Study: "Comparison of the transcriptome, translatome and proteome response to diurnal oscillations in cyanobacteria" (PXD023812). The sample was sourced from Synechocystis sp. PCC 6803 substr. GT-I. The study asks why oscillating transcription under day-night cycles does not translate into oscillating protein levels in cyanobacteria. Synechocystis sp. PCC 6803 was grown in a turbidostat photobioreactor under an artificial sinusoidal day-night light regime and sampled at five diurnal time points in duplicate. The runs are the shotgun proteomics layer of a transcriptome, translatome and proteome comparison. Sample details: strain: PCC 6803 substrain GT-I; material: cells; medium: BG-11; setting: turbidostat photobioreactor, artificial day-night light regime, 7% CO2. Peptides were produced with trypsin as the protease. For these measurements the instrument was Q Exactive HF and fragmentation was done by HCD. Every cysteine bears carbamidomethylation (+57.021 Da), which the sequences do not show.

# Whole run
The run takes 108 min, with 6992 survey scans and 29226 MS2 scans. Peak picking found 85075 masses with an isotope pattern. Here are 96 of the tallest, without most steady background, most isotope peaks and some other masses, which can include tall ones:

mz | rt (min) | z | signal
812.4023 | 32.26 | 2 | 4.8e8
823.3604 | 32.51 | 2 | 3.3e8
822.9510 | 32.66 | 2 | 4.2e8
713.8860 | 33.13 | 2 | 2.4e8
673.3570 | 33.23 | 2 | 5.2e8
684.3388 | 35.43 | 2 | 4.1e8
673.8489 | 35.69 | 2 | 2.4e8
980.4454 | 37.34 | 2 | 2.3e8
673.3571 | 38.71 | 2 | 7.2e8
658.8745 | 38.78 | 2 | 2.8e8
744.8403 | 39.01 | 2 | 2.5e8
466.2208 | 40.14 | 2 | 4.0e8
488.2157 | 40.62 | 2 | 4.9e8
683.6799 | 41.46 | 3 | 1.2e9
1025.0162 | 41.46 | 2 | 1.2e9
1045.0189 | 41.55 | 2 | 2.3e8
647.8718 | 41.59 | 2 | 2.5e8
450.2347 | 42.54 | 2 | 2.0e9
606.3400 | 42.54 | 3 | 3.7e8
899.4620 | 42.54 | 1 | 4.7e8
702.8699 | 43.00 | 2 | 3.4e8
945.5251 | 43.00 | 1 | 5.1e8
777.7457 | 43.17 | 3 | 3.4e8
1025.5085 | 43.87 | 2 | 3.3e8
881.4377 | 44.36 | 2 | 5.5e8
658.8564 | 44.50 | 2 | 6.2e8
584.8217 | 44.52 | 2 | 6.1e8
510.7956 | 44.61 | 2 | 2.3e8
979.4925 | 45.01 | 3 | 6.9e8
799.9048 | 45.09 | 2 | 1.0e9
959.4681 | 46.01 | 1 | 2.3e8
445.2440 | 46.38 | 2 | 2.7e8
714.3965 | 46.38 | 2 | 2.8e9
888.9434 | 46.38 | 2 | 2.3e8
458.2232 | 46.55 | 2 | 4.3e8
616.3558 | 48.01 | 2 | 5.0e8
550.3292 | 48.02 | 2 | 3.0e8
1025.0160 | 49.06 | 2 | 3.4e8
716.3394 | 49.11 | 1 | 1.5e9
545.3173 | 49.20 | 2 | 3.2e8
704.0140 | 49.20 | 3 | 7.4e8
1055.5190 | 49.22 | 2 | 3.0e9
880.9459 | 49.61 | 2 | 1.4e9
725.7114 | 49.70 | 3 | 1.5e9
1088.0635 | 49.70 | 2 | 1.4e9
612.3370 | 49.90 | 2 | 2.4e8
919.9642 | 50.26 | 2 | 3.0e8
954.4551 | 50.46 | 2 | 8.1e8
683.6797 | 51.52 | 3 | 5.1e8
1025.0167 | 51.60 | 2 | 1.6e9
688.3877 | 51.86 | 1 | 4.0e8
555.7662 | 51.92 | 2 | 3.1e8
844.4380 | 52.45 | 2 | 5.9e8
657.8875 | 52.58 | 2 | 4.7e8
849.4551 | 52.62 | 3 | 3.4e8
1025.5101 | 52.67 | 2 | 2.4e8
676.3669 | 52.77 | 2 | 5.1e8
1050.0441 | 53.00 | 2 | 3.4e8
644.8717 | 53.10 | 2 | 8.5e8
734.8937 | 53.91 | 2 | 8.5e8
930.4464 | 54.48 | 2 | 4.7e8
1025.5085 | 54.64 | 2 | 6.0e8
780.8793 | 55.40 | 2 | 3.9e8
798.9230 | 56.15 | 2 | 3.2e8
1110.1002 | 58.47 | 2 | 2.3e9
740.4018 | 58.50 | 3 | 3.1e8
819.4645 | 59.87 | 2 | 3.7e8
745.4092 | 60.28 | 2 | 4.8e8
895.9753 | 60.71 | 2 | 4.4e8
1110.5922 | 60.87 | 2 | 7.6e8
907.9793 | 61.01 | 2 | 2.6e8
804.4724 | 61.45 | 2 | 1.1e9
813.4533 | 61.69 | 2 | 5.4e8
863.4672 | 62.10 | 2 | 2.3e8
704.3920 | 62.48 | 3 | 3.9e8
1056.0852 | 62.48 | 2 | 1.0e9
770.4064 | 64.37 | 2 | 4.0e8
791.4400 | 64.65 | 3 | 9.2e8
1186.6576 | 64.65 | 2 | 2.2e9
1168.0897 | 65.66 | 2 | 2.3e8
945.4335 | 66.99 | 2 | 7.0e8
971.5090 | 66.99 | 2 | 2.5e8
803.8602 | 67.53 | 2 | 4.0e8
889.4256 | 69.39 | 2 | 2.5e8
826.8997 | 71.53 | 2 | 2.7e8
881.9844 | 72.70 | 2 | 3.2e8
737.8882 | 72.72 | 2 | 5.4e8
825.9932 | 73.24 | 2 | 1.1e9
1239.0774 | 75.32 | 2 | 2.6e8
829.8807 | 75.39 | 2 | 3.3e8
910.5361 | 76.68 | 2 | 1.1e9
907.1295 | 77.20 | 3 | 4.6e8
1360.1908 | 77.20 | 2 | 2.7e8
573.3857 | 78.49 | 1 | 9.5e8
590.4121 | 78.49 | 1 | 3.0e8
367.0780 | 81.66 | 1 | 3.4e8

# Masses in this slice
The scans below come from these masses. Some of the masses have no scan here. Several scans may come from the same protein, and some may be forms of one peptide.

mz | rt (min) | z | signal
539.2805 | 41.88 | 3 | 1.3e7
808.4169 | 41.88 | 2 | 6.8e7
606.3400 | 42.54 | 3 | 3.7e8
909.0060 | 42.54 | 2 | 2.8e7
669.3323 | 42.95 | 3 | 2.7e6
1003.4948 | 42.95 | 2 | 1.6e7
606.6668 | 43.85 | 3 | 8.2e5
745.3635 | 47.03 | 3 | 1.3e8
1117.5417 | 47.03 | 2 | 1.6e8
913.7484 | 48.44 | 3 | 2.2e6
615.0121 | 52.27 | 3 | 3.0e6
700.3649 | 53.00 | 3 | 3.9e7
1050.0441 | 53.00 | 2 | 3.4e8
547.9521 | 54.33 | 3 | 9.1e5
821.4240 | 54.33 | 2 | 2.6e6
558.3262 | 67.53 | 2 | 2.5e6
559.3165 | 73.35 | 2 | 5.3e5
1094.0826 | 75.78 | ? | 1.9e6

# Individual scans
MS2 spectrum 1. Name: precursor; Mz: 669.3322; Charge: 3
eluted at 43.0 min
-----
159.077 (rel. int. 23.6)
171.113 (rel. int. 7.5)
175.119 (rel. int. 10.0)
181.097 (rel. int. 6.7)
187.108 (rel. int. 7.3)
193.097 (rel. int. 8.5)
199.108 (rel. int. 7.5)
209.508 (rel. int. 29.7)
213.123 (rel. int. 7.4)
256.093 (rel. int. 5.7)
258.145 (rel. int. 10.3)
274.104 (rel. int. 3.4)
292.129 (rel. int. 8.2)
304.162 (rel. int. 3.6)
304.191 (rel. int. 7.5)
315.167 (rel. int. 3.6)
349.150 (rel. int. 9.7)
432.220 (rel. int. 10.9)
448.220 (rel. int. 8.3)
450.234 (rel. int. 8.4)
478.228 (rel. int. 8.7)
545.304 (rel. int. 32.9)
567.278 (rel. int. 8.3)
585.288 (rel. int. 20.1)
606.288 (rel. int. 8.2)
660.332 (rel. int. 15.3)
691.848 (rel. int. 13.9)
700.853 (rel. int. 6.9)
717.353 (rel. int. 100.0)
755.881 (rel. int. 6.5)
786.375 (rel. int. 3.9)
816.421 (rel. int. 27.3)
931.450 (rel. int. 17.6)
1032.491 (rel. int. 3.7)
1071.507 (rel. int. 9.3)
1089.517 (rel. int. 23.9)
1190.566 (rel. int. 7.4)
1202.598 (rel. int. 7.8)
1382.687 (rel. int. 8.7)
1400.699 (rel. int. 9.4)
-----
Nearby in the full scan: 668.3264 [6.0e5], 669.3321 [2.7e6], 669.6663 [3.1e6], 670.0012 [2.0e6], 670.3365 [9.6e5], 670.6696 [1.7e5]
Proposed peptides:
1) SAVGYQPTLGTDVGDLQER | confident
From: ATP synthase subunit beta (atpD, P26527)
Labelled peaks:
-----
159.077 (rel. int. 23.6) = b2
171.113 (rel. int. 7.5) = int. AV
175.119 (rel. int. 10.0) = y1
181.097 (rel. int. 6.7) = int. PT-18
187.108 (rel. int. 7.3) = ?
193.097 (rel. int. 8.5) = ?
199.108 (rel. int. 7.5) = int. PT
209.508 (rel. int. 29.7) = ?
213.123 (rel. int. 7.4) = ?
256.093 (rel. int. 5.7) = int. GTD-18
258.145 (rel. int. 10.3) = b3
274.104 (rel. int. 3.4) = int. GTD
292.129 (rel. int. 8.2) = int. YQ
304.162 (rel. int. 3.6) = y2
304.191 (rel. int. 7.5) = ?
315.167 (rel. int. 3.6) = b4
349.150 (rel. int. 9.7) = int. GYQ
432.220 (rel. int. 10.9) = y3
448.220 (rel. int. 8.3) = int. VGYQ
450.234 (rel. int. 8.4) = a5
478.228 (rel. int. 8.7) = b5
545.304 (rel. int. 32.9) = y4
567.278 (rel. int. 8.3) = ?
585.288 (rel. int. 20.1) = int. PTLGTD
606.288 (rel. int. 8.2) = b6
660.332 (rel. int. 15.3) = y5
691.848 (rel. int. 13.9) = y13-18^2
700.853 (rel. int. 6.9) = y13^2
717.353 (rel. int. 100.0) = y6
755.881 (rel. int. 6.5) = y14-18^2
786.375 (rel. int. 3.9) = b8-18
816.421 (rel. int. 27.3) = y7
931.450 (rel. int. 17.6) = y8
1032.491 (rel. int. 3.7) = y9
1071.507 (rel. int. 9.3) = y10-18
1089.517 (rel. int. 23.9) = y10
1190.566 (rel. int. 7.4) = b12
1202.598 (rel. int. 7.8) = y11
1382.687 (rel. int. 8.7) = y13-18
1400.699 (rel. int. 9.4) = y13
-----

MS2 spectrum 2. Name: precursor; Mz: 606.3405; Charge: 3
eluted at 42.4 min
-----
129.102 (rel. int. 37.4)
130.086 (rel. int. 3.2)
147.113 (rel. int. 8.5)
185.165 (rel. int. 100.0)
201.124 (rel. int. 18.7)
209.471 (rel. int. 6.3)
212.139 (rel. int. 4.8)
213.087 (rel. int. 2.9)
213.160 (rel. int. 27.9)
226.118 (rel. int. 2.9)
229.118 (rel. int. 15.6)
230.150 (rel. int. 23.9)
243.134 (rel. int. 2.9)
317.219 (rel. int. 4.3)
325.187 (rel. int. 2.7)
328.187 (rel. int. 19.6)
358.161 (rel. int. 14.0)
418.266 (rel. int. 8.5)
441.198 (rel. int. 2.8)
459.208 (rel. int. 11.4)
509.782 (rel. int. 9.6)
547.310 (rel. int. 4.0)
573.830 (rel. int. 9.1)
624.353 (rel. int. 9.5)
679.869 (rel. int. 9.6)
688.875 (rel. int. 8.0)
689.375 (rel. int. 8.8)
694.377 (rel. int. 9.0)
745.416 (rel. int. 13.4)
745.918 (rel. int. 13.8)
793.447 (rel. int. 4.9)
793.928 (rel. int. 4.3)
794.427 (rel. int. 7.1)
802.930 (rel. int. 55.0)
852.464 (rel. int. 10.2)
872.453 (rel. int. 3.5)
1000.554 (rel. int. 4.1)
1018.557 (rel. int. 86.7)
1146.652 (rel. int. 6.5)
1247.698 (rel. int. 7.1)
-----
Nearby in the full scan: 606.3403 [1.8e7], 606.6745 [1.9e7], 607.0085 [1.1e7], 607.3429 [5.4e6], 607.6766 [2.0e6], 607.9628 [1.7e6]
Proposed peptides:
1) LVDLETKPQVFETGIK | confident
From: ATP synthase subunit beta (atpD, P26527)
Labelled peaks:
-----
129.102 (rel. int. 37.4) = y1-18
130.086 (rel. int. 3.2) = y1-17
147.113 (rel. int. 8.5) = y1
185.165 (rel. int. 100.0) = a2
201.124 (rel. int. 18.7) = y4-17^2
209.471 (rel. int. 6.3) = ?
212.139 (rel. int. 4.8) = int. TK-18
213.087 (rel. int. 2.9) = ?
213.160 (rel. int. 27.9) = b2
226.118 (rel. int. 2.9) = int. PQ
229.118 (rel. int. 15.6) = int. DL
230.150 (rel. int. 23.9) = int. TK
243.134 (rel. int. 2.9) = int. LE
317.219 (rel. int. 4.3) = y3
325.187 (rel. int. 2.7) = int. PQV
328.187 (rel. int. 19.6) = b3
358.161 (rel. int. 14.0) = int. DLE
418.266 (rel. int. 8.5) = y4
441.198 (rel. int. 2.8) = ?
459.208 (rel. int. 11.4) = int. DLET
509.782 (rel. int. 9.6) = y9^2
547.310 (rel. int. 4.0) = y5
573.830 (rel. int. 9.1) = y10^2
624.353 (rel. int. 9.5) = y11^2
679.869 (rel. int. 9.6) = y12-18^2
688.875 (rel. int. 8.0) = y12^2
689.375 (rel. int. 8.8) = y12^2 13C
694.377 (rel. int. 9.0) = y6
745.416 (rel. int. 13.4) = y13^2
745.918 (rel. int. 13.8) = y13^2 13C
793.447 (rel. int. 4.9) = y7
793.928 (rel. int. 4.3) = y14-18^2
794.427 (rel. int. 7.1) = y14-18^2 13C
802.930 (rel. int. 55.0) = y14^2
852.464 (rel. int. 10.2) = y15^2
872.453 (rel. int. 3.5) = ?
1000.554 (rel. int. 4.1) = y9-18
1018.557 (rel. int. 86.7) = y9
1146.652 (rel. int. 6.5) = y10
1247.698 (rel. int. 7.1) = y11
-----

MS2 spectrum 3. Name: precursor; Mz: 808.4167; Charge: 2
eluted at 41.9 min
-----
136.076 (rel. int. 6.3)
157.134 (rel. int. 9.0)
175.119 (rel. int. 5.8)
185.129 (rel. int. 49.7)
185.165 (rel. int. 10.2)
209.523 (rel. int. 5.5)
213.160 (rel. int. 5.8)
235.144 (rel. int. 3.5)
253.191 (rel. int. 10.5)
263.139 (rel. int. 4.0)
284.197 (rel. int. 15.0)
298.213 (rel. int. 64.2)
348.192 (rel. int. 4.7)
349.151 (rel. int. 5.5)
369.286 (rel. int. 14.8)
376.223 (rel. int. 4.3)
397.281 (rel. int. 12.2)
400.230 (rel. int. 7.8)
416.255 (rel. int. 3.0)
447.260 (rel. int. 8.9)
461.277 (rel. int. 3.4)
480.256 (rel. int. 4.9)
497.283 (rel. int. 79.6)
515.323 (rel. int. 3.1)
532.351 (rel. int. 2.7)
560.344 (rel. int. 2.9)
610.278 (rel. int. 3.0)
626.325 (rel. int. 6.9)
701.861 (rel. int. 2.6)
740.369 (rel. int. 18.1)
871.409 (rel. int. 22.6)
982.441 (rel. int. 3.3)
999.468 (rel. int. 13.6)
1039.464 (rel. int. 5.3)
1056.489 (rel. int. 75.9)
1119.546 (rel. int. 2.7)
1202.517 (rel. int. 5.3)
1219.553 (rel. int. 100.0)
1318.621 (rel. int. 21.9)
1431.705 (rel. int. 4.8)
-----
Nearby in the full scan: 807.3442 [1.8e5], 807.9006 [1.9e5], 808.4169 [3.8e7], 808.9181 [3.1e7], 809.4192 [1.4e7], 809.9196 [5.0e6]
Proposed peptides:
1) IALVYGQMNEPPGAR | confident
From: ATP synthase subunit beta (atpD, P26527)
Labelled peaks:
-----
136.076 (rel. int. 6.3) = Imm-Y
157.134 (rel. int. 9.0) = a2
175.119 (rel. int. 5.8) = y1
185.129 (rel. int. 49.7) = b2
185.165 (rel. int. 10.2) = int. LV-28
209.523 (rel. int. 5.5) = ?
213.160 (rel. int. 5.8) = int. LV
235.144 (rel. int. 3.5) = int. VY-28
253.191 (rel. int. 10.5) = ?
263.139 (rel. int. 4.0) = int. VY
284.197 (rel. int. 15.0) = int. ALV
298.213 (rel. int. 64.2) = b3
348.192 (rel. int. 4.7) = ?
349.151 (rel. int. 5.5) = int. YGQ
369.286 (rel. int. 14.8) = a4
376.223 (rel. int. 4.3) = int. LVY
397.281 (rel. int. 12.2) = b4
400.230 (rel. int. 7.8) = y4
416.255 (rel. int. 3.0) = ?
447.260 (rel. int. 8.9) = int. ALVY
461.277 (rel. int. 3.4) = ?
480.256 (rel. int. 4.9) = y5-17
497.283 (rel. int. 79.6) = y5
515.323 (rel. int. 3.1) = ?
532.351 (rel. int. 2.7) = a5
560.344 (rel. int. 2.9) = b5
610.278 (rel. int. 3.0) = y11^2
626.325 (rel. int. 6.9) = y6
701.861 (rel. int. 2.6) = ?
740.369 (rel. int. 18.1) = y7
871.409 (rel. int. 22.6) = y8
982.441 (rel. int. 3.3) = y9-17
999.468 (rel. int. 13.6) = y9
1039.464 (rel. int. 5.3) = y10-17
1056.489 (rel. int. 75.9) = y10
1119.546 (rel. int. 2.7) = b10
1202.517 (rel. int. 5.3) = y11-17
1219.553 (rel. int. 100.0) = y11
1318.621 (rel. int. 21.9) = y12
1431.705 (rel. int. 4.8) = y13
-----

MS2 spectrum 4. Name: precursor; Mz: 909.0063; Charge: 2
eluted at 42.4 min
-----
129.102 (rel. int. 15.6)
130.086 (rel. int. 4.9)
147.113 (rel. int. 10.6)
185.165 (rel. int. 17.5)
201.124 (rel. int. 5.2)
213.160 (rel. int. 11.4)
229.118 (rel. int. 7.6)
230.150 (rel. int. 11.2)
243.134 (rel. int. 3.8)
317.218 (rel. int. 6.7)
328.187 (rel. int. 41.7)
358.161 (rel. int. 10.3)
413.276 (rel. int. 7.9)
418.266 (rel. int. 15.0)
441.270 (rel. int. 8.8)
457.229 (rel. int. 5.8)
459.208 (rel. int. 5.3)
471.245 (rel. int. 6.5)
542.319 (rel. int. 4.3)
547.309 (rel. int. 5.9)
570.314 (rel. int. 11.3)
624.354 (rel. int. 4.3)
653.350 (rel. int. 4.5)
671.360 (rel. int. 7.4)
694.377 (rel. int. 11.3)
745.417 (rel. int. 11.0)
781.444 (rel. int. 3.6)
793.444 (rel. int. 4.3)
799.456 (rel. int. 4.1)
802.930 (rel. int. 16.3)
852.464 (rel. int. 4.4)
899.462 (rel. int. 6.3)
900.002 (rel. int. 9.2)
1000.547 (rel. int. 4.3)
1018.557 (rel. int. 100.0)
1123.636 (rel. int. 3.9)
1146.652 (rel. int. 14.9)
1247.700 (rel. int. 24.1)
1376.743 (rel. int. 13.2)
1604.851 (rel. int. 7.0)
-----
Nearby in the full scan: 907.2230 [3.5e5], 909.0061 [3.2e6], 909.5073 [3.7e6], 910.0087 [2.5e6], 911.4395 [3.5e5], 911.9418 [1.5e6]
The same neutral mass as scan 2, in a different charge state and at about the same time. The peaks in common include scan 2's y7, y9, y10, y11, y11^2, y13^2, y14^2 and y15^2.
Proposed peptides:
1) LVDLETKPQVFETGIK | confident
From: ATP synthase subunit beta (atpD, P26527)
Labelled peaks:
-----
129.102 (rel. int. 15.6) = y1-18
130.086 (rel. int. 4.9) = y1-17
147.113 (rel. int. 10.6) = y1
185.165 (rel. int. 17.5) = a2
201.124 (rel. int. 5.2) = int. DL-28
213.160 (rel. int. 11.4) = b2
229.118 (rel. int. 7.6) = int. DL
230.150 (rel. int. 11.2) = int. TK
243.134 (rel. int. 3.8) = int. LE
317.218 (rel. int. 6.7) = y3
328.187 (rel. int. 41.7) = b3
358.161 (rel. int. 10.3) = int. DLE
413.276 (rel. int. 7.9) = a4
418.266 (rel. int. 15.0) = y4
441.270 (rel. int. 8.8) = b4
457.229 (rel. int. 5.8) = int. VDLE
459.208 (rel. int. 5.3) = int. DLET
471.245 (rel. int. 6.5) = ?
542.319 (rel. int. 4.3) = a5
547.309 (rel. int. 5.9) = y5
570.314 (rel. int. 11.3) = b5
624.354 (rel. int. 4.3) = y11^2
653.350 (rel. int. 4.5) = b6-18
671.360 (rel. int. 7.4) = b6
694.377 (rel. int. 11.3) = y6
745.417 (rel. int. 11.0) = y13^2
781.444 (rel. int. 3.6) = b7-18
793.444 (rel. int. 4.3) = y7
799.456 (rel. int. 4.1) = b7
802.930 (rel. int. 16.3) = y14^2
852.464 (rel. int. 4.4) = y15^2
899.462 (rel. int. 6.3) = ?
900.002 (rel. int. 9.2) = precursor-18^2
1000.547 (rel. int. 4.3) = y9-18
1018.557 (rel. int. 100.0) = y9
1123.636 (rel. int. 3.9) = b10
1146.652 (rel. int. 14.9) = y10
1247.700 (rel. int. 24.1) = y11
1376.743 (rel. int. 13.2) = y12
1604.851 (rel. int. 7.0) = y14
-----

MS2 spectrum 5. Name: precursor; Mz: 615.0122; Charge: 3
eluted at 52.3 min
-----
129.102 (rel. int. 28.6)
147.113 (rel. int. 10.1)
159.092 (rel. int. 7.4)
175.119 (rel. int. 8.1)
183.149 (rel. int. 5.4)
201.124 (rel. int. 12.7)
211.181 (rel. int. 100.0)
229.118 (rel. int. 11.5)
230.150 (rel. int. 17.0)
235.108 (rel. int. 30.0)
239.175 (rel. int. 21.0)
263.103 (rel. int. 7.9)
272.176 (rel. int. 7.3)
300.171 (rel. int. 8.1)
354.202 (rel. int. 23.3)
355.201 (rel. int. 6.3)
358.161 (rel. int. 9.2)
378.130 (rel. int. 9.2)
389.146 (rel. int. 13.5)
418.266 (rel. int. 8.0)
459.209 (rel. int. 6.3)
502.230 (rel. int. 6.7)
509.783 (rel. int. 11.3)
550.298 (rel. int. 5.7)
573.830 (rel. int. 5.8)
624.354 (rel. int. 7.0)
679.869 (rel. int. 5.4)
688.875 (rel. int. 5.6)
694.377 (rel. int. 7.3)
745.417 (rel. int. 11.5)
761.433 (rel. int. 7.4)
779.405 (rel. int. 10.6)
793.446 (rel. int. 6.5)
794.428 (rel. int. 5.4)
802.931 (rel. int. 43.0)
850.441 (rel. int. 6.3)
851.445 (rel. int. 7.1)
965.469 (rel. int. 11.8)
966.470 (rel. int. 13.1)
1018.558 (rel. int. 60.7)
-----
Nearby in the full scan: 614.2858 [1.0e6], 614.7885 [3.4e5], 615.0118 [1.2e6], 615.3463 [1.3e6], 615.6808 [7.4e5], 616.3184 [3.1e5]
Against scan 2, the neutral mass is about 26.02 Da heavier. The peaks in common include that scan's y7, y9, y9^2, y10^2, y11^2, y12^2, y13^2 and y14^2. Shifted by that mass: that scan's b2 to 239.175, b3 to 354.202.
Proposed peptides:
1) [Delta:H(2)C(2)]-LVDLETKPQVFETGIK | leaning
From: ATP synthase subunit beta (atpD, P26527), if the peptide is right
Labelled peaks:
-----
129.102 (rel. int. 28.6) = y1-18
147.113 (rel. int. 10.1) = y1
159.092 (rel. int. 7.4) = ?
175.119 (rel. int. 8.1) = ?
183.149 (rel. int. 5.4) = ?
201.124 (rel. int. 12.7) = y4-17^2
211.181 (rel. int. 100.0) = a2
229.118 (rel. int. 11.5) = int. DL
230.150 (rel. int. 17.0) = int. TK
235.108 (rel. int. 30.0) = ?
239.175 (rel. int. 21.0) = b2
263.103 (rel. int. 7.9) = ?
272.176 (rel. int. 7.3) = ?
300.171 (rel. int. 8.1) = ?
354.202 (rel. int. 23.3) = b3
355.201 (rel. int. 6.3) = ?
358.161 (rel. int. 9.2) = int. DLE
378.130 (rel. int. 9.2) = ?
389.146 (rel. int. 13.5) = ?
418.266 (rel. int. 8.0) = y4
459.209 (rel. int. 6.3) = int. DLET
502.230 (rel. int. 6.7) = ?
509.783 (rel. int. 11.3) = y9^2
550.298 (rel. int. 5.7) = ?
573.830 (rel. int. 5.8) = y10^2
624.354 (rel. int. 7.0) = y11^2
679.869 (rel. int. 5.4) = y12-18^2
688.875 (rel. int. 5.6) = y12^2
694.377 (rel. int. 7.3) = y6
745.417 (rel. int. 11.5) = y13^2
761.433 (rel. int. 7.4) = ?
779.405 (rel. int. 10.6) = ?
793.446 (rel. int. 6.5) = y7
794.428 (rel. int. 5.4) = ?
802.931 (rel. int. 43.0) = y14^2
850.441 (rel. int. 6.3) = ?
851.445 (rel. int. 7.1) = ?
965.469 (rel. int. 11.8) = ?
966.470 (rel. int. 13.1) = ?
1018.558 (rel. int. 60.7) = y9
-----

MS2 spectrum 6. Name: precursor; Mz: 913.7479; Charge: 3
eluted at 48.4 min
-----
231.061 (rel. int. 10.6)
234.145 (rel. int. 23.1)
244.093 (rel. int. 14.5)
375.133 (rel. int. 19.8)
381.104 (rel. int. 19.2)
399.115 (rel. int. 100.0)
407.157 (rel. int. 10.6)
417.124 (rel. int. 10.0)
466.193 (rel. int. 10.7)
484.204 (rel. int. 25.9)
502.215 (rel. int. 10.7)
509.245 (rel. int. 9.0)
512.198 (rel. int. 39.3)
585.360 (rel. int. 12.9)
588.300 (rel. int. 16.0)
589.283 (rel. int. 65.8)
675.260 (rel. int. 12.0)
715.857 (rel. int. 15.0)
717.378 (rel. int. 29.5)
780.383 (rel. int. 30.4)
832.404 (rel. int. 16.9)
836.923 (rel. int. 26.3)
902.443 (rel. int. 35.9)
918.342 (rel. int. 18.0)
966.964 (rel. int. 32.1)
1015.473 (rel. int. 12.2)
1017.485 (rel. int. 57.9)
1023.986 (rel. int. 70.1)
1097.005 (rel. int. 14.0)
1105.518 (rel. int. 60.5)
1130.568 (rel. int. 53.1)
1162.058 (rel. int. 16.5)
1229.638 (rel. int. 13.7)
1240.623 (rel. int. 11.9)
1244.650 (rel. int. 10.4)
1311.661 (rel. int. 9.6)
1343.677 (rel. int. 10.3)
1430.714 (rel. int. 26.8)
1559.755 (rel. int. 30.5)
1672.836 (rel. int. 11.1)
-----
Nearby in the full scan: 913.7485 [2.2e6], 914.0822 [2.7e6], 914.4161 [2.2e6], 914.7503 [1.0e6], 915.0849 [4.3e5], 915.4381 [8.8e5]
Proposed peptides:
1) EGN[Deamidated]DLYNEMIESNVINADKPEESK | fairly confident
From: ATP synthase subunit beta (atpD, P26527)
Labelled peaks:
-----
231.061 (rel. int. 10.6) = int. N[Deamidated]D
234.145 (rel. int. 23.1) = y2
244.093 (rel. int. 14.5) = int. NE
375.133 (rel. int. 19.8) = int. NEM
381.104 (rel. int. 19.2) = ?
399.115 (rel. int. 100.0) = b4-18
407.157 (rel. int. 10.6) = int. YNE
417.124 (rel. int. 10.0) = b4
466.193 (rel. int. 10.7) = ?
484.204 (rel. int. 25.9) = ?
502.215 (rel. int. 10.7) = ?
509.245 (rel. int. 9.0) = y9^2
512.198 (rel. int. 39.3) = b5-18
585.360 (rel. int. 12.9) = ?
588.300 (rel. int. 16.0) = ?
589.283 (rel. int. 65.8) = y5
675.260 (rel. int. 12.0) = b6-18
715.857 (rel. int. 15.0) = y13^2
717.378 (rel. int. 29.5) = y6
780.383 (rel. int. 30.4) = y14^2
832.404 (rel. int. 16.9) = y7
836.923 (rel. int. 26.3) = y15^2
902.443 (rel. int. 35.9) = y16^2
918.342 (rel. int. 18.0) = b8-18
966.964 (rel. int. 32.1) = y17^2
1015.473 (rel. int. 12.2) = y18-17^2
1017.485 (rel. int. 57.9) = y9
1023.986 (rel. int. 70.1) = y18^2
1097.005 (rel. int. 14.0) = y19-17^2
1105.518 (rel. int. 60.5) = y19^2
1130.568 (rel. int. 53.1) = y10
1162.058 (rel. int. 16.5) = y20^2
1229.638 (rel. int. 13.7) = y11
1240.623 (rel. int. 11.9) = ?
1244.650 (rel. int. 10.4) = ?
1311.661 (rel. int. 9.6) = ?
1343.677 (rel. int. 10.3) = y12
1430.714 (rel. int. 26.8) = y13
1559.755 (rel. int. 30.5) = y14
1672.836 (rel. int. 11.1) = y15
-----

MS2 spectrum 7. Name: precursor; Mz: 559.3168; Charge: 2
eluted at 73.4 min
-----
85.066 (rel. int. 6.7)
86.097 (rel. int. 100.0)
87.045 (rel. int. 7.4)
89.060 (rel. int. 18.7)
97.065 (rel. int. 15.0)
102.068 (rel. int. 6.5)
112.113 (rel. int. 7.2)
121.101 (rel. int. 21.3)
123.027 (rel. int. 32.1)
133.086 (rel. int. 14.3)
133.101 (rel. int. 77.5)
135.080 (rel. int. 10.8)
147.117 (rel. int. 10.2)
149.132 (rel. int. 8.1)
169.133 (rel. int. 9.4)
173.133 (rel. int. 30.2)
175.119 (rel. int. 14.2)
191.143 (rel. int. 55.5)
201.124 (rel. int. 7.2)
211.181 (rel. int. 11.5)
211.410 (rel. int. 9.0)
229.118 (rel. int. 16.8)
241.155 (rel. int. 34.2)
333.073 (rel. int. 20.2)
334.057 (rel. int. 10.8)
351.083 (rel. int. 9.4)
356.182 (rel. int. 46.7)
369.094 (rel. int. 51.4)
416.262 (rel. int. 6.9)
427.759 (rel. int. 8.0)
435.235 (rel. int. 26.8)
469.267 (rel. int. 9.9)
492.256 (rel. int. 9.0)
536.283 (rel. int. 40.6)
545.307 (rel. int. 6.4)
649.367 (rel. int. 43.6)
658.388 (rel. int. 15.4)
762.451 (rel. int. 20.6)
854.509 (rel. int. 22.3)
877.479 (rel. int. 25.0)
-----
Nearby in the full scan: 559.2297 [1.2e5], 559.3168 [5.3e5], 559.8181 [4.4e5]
Proposed peptides:
1) [Formyl]-VIDLLTPYR | fairly confident
From: ATP synthase subunit beta (atpD, P26527)
Labelled peaks:
-----
85.066 (rel. int. 6.7) = ?
86.097 (rel. int. 100.0) = Imm-L/I
87.045 (rel. int. 7.4) = ?
89.060 (rel. int. 18.7) = ?
97.065 (rel. int. 15.0) = ?
102.068 (rel. int. 6.5) = ?
112.113 (rel. int. 7.2) = ?
121.101 (rel. int. 21.3) = ?
123.027 (rel. int. 32.1) = ?
133.086 (rel. int. 14.3) = ?
133.101 (rel. int. 77.5) = ?
135.080 (rel. int. 10.8) = ?
147.117 (rel. int. 10.2) = ?
149.132 (rel. int. 8.1) = ?
169.133 (rel. int. 9.4) = ?
173.133 (rel. int. 30.2) = ?
175.119 (rel. int. 14.2) = y1
191.143 (rel. int. 55.5) = ?
201.124 (rel. int. 7.2) = int. ID-28
211.181 (rel. int. 11.5) = ?
211.410 (rel. int. 9.0) = ?
229.118 (rel. int. 16.8) = int. ID
241.155 (rel. int. 34.2) = b2
333.073 (rel. int. 20.2) = ?
334.057 (rel. int. 10.8) = ?
351.083 (rel. int. 9.4) = ?
356.182 (rel. int. 46.7) = b3
369.094 (rel. int. 51.4) = ?
416.262 (rel. int. 6.9) = ?
427.759 (rel. int. 8.0) = ?
435.235 (rel. int. 26.8) = y3
469.267 (rel. int. 9.9) = b4
492.256 (rel. int. 9.0) = ?
536.283 (rel. int. 40.6) = y4
545.307 (rel. int. 6.4) = ?
649.367 (rel. int. 43.6) = y5
658.388 (rel. int. 15.4) = ?
762.451 (rel. int. 20.6) = y6
854.509 (rel. int. 22.3) = ?
877.479 (rel. int. 25.0) = y7
-----

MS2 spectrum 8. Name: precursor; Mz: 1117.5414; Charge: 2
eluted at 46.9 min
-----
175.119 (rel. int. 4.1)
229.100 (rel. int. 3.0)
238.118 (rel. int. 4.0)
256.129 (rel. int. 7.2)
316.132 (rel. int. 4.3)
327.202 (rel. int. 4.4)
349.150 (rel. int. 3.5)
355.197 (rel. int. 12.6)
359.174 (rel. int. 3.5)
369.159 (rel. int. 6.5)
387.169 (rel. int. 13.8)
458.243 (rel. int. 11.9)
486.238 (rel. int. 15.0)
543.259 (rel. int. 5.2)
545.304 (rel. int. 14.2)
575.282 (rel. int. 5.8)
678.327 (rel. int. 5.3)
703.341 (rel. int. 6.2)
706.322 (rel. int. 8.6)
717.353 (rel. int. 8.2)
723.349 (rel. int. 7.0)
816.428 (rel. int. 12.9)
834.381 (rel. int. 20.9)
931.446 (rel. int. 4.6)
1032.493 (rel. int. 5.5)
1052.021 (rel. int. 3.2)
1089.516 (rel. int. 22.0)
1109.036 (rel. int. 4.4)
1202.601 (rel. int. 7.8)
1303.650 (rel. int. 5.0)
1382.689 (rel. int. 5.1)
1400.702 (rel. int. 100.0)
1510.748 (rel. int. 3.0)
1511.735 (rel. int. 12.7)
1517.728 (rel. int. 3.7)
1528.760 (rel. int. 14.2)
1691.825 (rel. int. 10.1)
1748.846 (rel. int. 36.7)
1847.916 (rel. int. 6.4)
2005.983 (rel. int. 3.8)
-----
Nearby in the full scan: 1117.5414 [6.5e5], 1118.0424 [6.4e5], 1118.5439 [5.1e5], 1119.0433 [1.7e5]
Compared with scan 1, this peptide measures about 228.09 Da heavier. Recurring here: that scan's y1, y4, y6, y7, y10 and y13. Moved by the same mass: that scan's b2 to 387.169 (b4 here), b3 to 486.238 (b5 here), b4 to 543.259 (b6 here), b5 to 706.322 (b7 here), b6 to 834.381 (b8 here).
Proposed peptides:
1) MPSAVGYQPTLGTDVGDLQER | confident
From: ATP synthase subunit beta (atpD, P26527)
Labelled peaks:
-----
175.119 (rel. int. 4.1) = y1
229.100 (rel. int. 3.0) = b2
238.118 (rel. int. 4.0) = int. PSA-18
256.129 (rel. int. 7.2) = int. PSA
316.132 (rel. int. 4.3) = b3
327.202 (rel. int. 4.4) = ?
349.150 (rel. int. 3.5) = int. GYQ
355.197 (rel. int. 12.6) = int. PSAV
359.174 (rel. int. 3.5) = a4
369.159 (rel. int. 6.5) = b4-18
387.169 (rel. int. 13.8) = b4
458.243 (rel. int. 11.9) = a5
486.238 (rel. int. 15.0) = b5
543.259 (rel. int. 5.2) = b6
545.304 (rel. int. 14.2) = y4
575.282 (rel. int. 5.8) = int. PSAVGY
678.327 (rel. int. 5.3) = a7
703.341 (rel. int. 6.2) = ?
706.322 (rel. int. 8.6) = b7
717.353 (rel. int. 8.2) = y6
723.349 (rel. int. 7.0) = ?
816.428 (rel. int. 12.9) = y7
834.381 (rel. int. 20.9) = b8
931.446 (rel. int. 4.6) = ?
1032.493 (rel. int. 5.5) = ?
1052.021 (rel. int. 3.2) = y20^2
1089.516 (rel. int. 22.0) = y10
1109.036 (rel. int. 4.4) = precursor-17^2
1202.601 (rel. int. 7.8) = ?
1303.650 (rel. int. 5.0) = ?
1382.689 (rel. int. 5.1) = y13-18
1400.702 (rel. int. 100.0) = y13
1510.748 (rel. int. 3.0) = y14-18
1511.735 (rel. int. 12.7) = y14-17
1517.728 (rel. int. 3.7) = b15
1528.760 (rel. int. 14.2) = y14
1691.825 (rel. int. 10.1) = y15
1748.846 (rel. int. 36.7) = y16
1847.916 (rel. int. 6.4) = y17
2005.983 (rel. int. 3.8) = y19
-----

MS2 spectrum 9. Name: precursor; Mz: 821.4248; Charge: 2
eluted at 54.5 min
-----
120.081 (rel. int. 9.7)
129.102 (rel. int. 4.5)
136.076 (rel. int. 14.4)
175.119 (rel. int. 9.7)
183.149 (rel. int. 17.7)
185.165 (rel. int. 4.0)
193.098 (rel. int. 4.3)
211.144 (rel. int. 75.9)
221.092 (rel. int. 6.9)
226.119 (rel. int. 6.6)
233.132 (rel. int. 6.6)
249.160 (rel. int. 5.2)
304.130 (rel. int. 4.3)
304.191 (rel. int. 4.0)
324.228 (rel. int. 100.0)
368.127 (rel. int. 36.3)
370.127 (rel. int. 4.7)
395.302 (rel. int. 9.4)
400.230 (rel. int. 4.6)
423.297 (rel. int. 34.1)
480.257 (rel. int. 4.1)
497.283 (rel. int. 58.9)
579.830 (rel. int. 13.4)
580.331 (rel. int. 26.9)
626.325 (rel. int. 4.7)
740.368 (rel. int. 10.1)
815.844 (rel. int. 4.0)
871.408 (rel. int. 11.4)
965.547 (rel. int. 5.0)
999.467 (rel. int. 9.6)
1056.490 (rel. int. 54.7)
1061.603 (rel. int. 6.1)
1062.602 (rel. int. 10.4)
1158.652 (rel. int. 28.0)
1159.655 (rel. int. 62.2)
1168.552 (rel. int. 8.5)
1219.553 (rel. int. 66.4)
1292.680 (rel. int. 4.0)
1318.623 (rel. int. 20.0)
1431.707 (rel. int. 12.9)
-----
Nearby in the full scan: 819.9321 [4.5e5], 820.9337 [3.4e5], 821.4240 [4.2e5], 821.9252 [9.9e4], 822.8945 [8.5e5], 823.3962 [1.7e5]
Relative to scan 3, the neutral mass is about 26.02 Da heavier. The peaks in common include that scan's y6, y7, y8, y9, y10, y11, y12 and y13. Moved by the same mass: scan 3's b2 to 211.144, b3 to 324.228, b4 to 423.297.
Proposed peptides:
1) [Delta:H(2)C(2)]-IALVYGQMNEPPGAR | fairly confident
From: ATP synthase subunit beta (atpD, P26527)
Labelled peaks:
-----
120.081 (rel. int. 9.7) = ?
129.102 (rel. int. 4.5) = ?
136.076 (rel. int. 14.4) = Imm-Y
175.119 (rel. int. 9.7) = y1
183.149 (rel. int. 17.7) = a2
185.165 (rel. int. 4.0) = ?
193.098 (rel. int. 4.3) = int. YG-28
211.144 (rel. int. 75.9) = b2
221.092 (rel. int. 6.9) = int. YG
226.119 (rel. int. 6.6) = int. PGA
233.132 (rel. int. 6.6) = ?
249.160 (rel. int. 5.2) = ?
304.130 (rel. int. 4.3) = ?
304.191 (rel. int. 4.0) = ?
324.228 (rel. int. 100.0) = b3
368.127 (rel. int. 36.3) = ?
370.127 (rel. int. 4.7) = ?
395.302 (rel. int. 9.4) = a4
400.230 (rel. int. 4.6) = y4
423.297 (rel. int. 34.1) = b4
480.257 (rel. int. 4.1) = y5-17
497.283 (rel. int. 58.9) = y5
579.830 (rel. int. 13.4) = ?
580.331 (rel. int. 26.9) = ?
626.325 (rel. int. 4.7) = y6
740.368 (rel. int. 10.1) = y7
815.844 (rel. int. 4.0) = ?
871.408 (rel. int. 11.4) = y8
965.547 (rel. int. 5.0) = ?
999.467 (rel. int. 9.6) = y9
1056.490 (rel. int. 54.7) = y10
1061.603 (rel. int. 6.1) = ?
1062.602 (rel. int. 10.4) = ?
1158.652 (rel. int. 28.0) = ?
1159.655 (rel. int. 62.2) = ?
1168.552 (rel. int. 8.5) = ?
1219.553 (rel. int. 66.4) = y11
1292.680 (rel. int. 4.0) = ?
1318.623 (rel. int. 20.0) = y12
1431.707 (rel. int. 12.9) = y13
-----

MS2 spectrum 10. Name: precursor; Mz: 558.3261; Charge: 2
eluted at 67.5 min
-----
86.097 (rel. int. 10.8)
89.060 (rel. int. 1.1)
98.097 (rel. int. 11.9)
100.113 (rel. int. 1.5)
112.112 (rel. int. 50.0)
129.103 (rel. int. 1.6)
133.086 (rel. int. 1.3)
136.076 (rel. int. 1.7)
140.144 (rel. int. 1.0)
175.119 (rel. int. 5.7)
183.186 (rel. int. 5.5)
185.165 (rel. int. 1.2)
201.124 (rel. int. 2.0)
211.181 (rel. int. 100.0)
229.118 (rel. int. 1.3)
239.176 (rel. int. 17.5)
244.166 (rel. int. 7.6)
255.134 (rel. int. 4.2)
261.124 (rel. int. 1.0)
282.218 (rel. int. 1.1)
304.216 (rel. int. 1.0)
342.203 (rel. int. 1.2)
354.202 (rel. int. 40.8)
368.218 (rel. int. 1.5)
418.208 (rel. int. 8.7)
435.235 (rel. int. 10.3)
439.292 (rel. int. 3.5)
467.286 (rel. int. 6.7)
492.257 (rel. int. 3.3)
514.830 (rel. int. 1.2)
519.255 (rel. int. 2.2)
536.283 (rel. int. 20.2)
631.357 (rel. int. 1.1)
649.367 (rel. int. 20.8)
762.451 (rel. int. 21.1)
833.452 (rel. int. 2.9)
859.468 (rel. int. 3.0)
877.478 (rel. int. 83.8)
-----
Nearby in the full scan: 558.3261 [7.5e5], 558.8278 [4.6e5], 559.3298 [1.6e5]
Compared with scan 7, the neutral mass is about 1.98 Da lighter. The peaks in common include that scan's y1, y3, y4, y5, y6 and y7. Shifted by that mass: scan 7's b2 to 239.176, b3 to 354.202, b4 to 467.286.
Proposed peptides:
1) [Delta:H(2)C(2)]-VIDLLTPYR | fairly confident
From: ATP synthase subunit beta (atpD, P26527)
Labelled peaks:
-----
86.097 (rel. int. 10.8) = Imm-L/I
89.060 (rel. int. 1.1) = ?
98.097 (rel. int. 11.9) = a1
100.113 (rel. int. 1.5) = ?
112.112 (rel. int. 50.0) = ?
129.103 (rel. int. 1.6) = ?
133.086 (rel. int. 1.3) = ?
136.076 (rel. int. 1.7) = Imm-Y
140.144 (rel. int. 1.0) = ?
175.119 (rel. int. 5.7) = y1
183.186 (rel. int. 5.5) = ?
185.165 (rel. int. 1.2) = ?
201.124 (rel. int. 2.0) = int. ID-28
211.181 (rel. int. 100.0) = a2
229.118 (rel. int. 1.3) = int. ID
239.176 (rel. int. 17.5) = b2
244.166 (rel. int. 7.6) = ?
255.134 (rel. int. 4.2) = ?
261.124 (rel. int. 1.0) = int. PY
282.218 (rel. int. 1.1) = ?
304.216 (rel. int. 1.0) = ?
342.203 (rel. int. 1.2) = int. IDL
354.202 (rel. int. 40.8) = b3
368.218 (rel. int. 1.5) = ?
418.208 (rel. int. 8.7) = y3-17
435.235 (rel. int. 10.3) = y3
439.292 (rel. int. 3.5) = a4
467.286 (rel. int. 6.7) = b4
492.257 (rel. int. 3.3) = ?
514.830 (rel. int. 1.2) = ?
519.255 (rel. int. 2.2) = y4-17
536.283 (rel. int. 20.2) = y4
631.357 (rel. int. 1.1) = y5-18
649.367 (rel. int. 20.8) = y5
762.451 (rel. int. 21.1) = y6
833.452 (rel. int. 2.9) = ?
859.468 (rel. int. 3.0) = y7-18
877.478 (rel. int. 83.8) = y7
-----

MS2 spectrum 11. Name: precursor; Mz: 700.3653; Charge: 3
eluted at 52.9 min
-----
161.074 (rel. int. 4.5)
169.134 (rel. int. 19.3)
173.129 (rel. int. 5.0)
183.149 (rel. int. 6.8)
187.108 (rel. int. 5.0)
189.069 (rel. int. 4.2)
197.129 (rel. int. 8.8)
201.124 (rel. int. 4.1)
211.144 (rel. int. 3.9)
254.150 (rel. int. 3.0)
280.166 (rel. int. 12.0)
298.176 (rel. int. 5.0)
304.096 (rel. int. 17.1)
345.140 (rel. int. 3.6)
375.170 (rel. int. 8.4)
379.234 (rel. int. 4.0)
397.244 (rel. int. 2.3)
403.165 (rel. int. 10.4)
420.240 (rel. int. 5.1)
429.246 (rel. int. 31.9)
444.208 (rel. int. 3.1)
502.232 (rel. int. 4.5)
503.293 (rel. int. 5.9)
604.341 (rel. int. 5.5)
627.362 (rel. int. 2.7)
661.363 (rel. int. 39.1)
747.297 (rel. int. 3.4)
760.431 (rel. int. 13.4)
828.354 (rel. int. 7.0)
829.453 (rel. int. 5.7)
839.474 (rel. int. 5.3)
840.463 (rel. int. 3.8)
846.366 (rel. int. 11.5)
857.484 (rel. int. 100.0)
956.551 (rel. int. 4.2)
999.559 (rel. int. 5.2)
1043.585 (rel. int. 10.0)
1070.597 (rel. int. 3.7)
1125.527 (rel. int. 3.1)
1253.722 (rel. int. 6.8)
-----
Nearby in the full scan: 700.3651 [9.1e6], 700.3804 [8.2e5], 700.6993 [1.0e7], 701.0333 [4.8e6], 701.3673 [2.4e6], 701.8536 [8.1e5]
Proposed peptides:
1) GMDVVDTGAPISVPVGTGTLGR | confident
From: ATP synthase subunit beta (atpD, P26527)
Labelled peaks:
-----
161.074 (rel. int. 4.5) = a2
169.134 (rel. int. 19.3) = int. VP-28
173.129 (rel. int. 5.0) = int. IS-28
183.149 (rel. int. 6.8) = int. PI-28
187.108 (rel. int. 5.0) = int. SV
189.069 (rel. int. 4.2) = b2
197.129 (rel. int. 8.8) = int. VP
201.124 (rel. int. 4.1) = int. IS
211.144 (rel. int. 3.9) = int. PI
254.150 (rel. int. 3.0) = int. PVG
280.166 (rel. int. 12.0) = int. PIS-18
298.176 (rel. int. 5.0) = int. PIS
304.096 (rel. int. 17.1) = b3
345.140 (rel. int. 3.6) = int. DTGA
375.170 (rel. int. 8.4) = a4
379.234 (rel. int. 4.0) = ?
397.244 (rel. int. 2.3) = int. PISV
403.165 (rel. int. 10.4) = b4
420.240 (rel. int. 5.1) = y9-18^2
429.246 (rel. int. 31.9) = y9^2
444.208 (rel. int. 3.1) = ?
502.232 (rel. int. 4.5) = b5
503.293 (rel. int. 5.9) = y5
604.341 (rel. int. 5.5) = y6
627.362 (rel. int. 2.7) = y13^2
661.363 (rel. int. 39.1) = y7
747.297 (rel. int. 3.4) = ?
760.431 (rel. int. 13.4) = y8
828.354 (rel. int. 7.0) = b9-18
829.453 (rel. int. 5.7) = ?
839.474 (rel. int. 5.3) = y9-18
840.463 (rel. int. 3.8) = y9-17
846.366 (rel. int. 11.5) = b9
857.484 (rel. int. 100.0) = y9
956.551 (rel. int. 4.2) = y10
999.559 (rel. int. 5.2) = ?
1043.585 (rel. int. 10.0) = y11
1070.597 (rel. int. 3.7) = ?
1125.527 (rel. int. 3.1) = b12-18
1253.722 (rel. int. 6.8) = y13
-----

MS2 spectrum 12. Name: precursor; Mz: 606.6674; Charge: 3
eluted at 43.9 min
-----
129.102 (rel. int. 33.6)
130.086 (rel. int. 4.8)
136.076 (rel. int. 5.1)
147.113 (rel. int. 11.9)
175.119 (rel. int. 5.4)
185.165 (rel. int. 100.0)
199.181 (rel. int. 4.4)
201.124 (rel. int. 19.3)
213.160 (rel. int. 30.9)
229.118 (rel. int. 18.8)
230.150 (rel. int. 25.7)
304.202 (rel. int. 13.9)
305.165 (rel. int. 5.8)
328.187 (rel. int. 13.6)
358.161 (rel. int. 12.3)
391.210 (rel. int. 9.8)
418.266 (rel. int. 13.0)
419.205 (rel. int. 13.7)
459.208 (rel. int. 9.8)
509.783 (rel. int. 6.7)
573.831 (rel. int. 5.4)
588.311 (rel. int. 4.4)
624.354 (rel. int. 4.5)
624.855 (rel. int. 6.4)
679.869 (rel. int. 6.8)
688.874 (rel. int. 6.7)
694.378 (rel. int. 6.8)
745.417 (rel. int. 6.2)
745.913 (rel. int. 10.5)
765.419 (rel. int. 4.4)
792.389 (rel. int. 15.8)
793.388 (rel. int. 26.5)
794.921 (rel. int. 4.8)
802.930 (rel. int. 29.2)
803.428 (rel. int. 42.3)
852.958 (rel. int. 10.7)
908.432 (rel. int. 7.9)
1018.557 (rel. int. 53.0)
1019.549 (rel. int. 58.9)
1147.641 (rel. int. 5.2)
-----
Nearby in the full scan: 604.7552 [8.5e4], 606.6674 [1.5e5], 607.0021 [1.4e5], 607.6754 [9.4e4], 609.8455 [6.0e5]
Proposed peptides: no peptide assigned

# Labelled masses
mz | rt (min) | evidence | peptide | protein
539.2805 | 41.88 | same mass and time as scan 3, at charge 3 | IALVYGQMNEPPGAR | atpD
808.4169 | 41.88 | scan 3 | IALVYGQMNEPPGAR | atpD
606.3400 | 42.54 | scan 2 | LVDLETKPQVFETGIK | atpD
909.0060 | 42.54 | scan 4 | LVDLETKPQVFETGIK | atpD
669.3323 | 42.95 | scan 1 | SAVGYQPTLGTDVGDLQER | atpD
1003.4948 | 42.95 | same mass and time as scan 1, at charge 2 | SAVGYQPTLGTDVGDLQER | atpD
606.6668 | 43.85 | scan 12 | unknown | -
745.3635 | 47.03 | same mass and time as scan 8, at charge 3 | MPSAVGYQPTLGTDVGDLQER | atpD
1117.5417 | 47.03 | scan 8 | MPSAVGYQPTLGTDVGDLQER | atpD
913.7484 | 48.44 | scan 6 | EGN[Deamidated]DLYNEMIESNVINADKPEESK | atpD
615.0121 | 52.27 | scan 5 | [Delta:H(2)C(2)]-LVDLETKPQVFETGIK (uncertain) | atpD, if the peptide is right
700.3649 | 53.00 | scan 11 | GMDVVDTGAPISVPVGTGTLGR | atpD
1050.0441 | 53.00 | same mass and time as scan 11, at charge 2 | GMDVVDTGAPISVPVGTGTLGR | atpD
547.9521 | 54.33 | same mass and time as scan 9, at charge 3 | [Delta:H(2)C(2)]-IALVYGQMNEPPGAR | atpD
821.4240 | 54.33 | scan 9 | [Delta:H(2)C(2)]-IALVYGQMNEPPGAR | atpD
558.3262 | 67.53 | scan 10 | [Delta:H(2)C(2)]-VIDLLTPYR | atpD
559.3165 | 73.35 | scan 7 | [Formyl]-VIDLLTPYR | atpD
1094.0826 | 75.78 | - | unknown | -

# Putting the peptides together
- Scans 1, 2, 3, 4, 6, 7, 8, 9, 10 and 11: 7 peptides of ATP synthase subunit beta (atpD, P26527). These scans cover residues 78-99, 129-153, 198-236 and 282-302 of its 483 residues. Scan 5 may belong here too.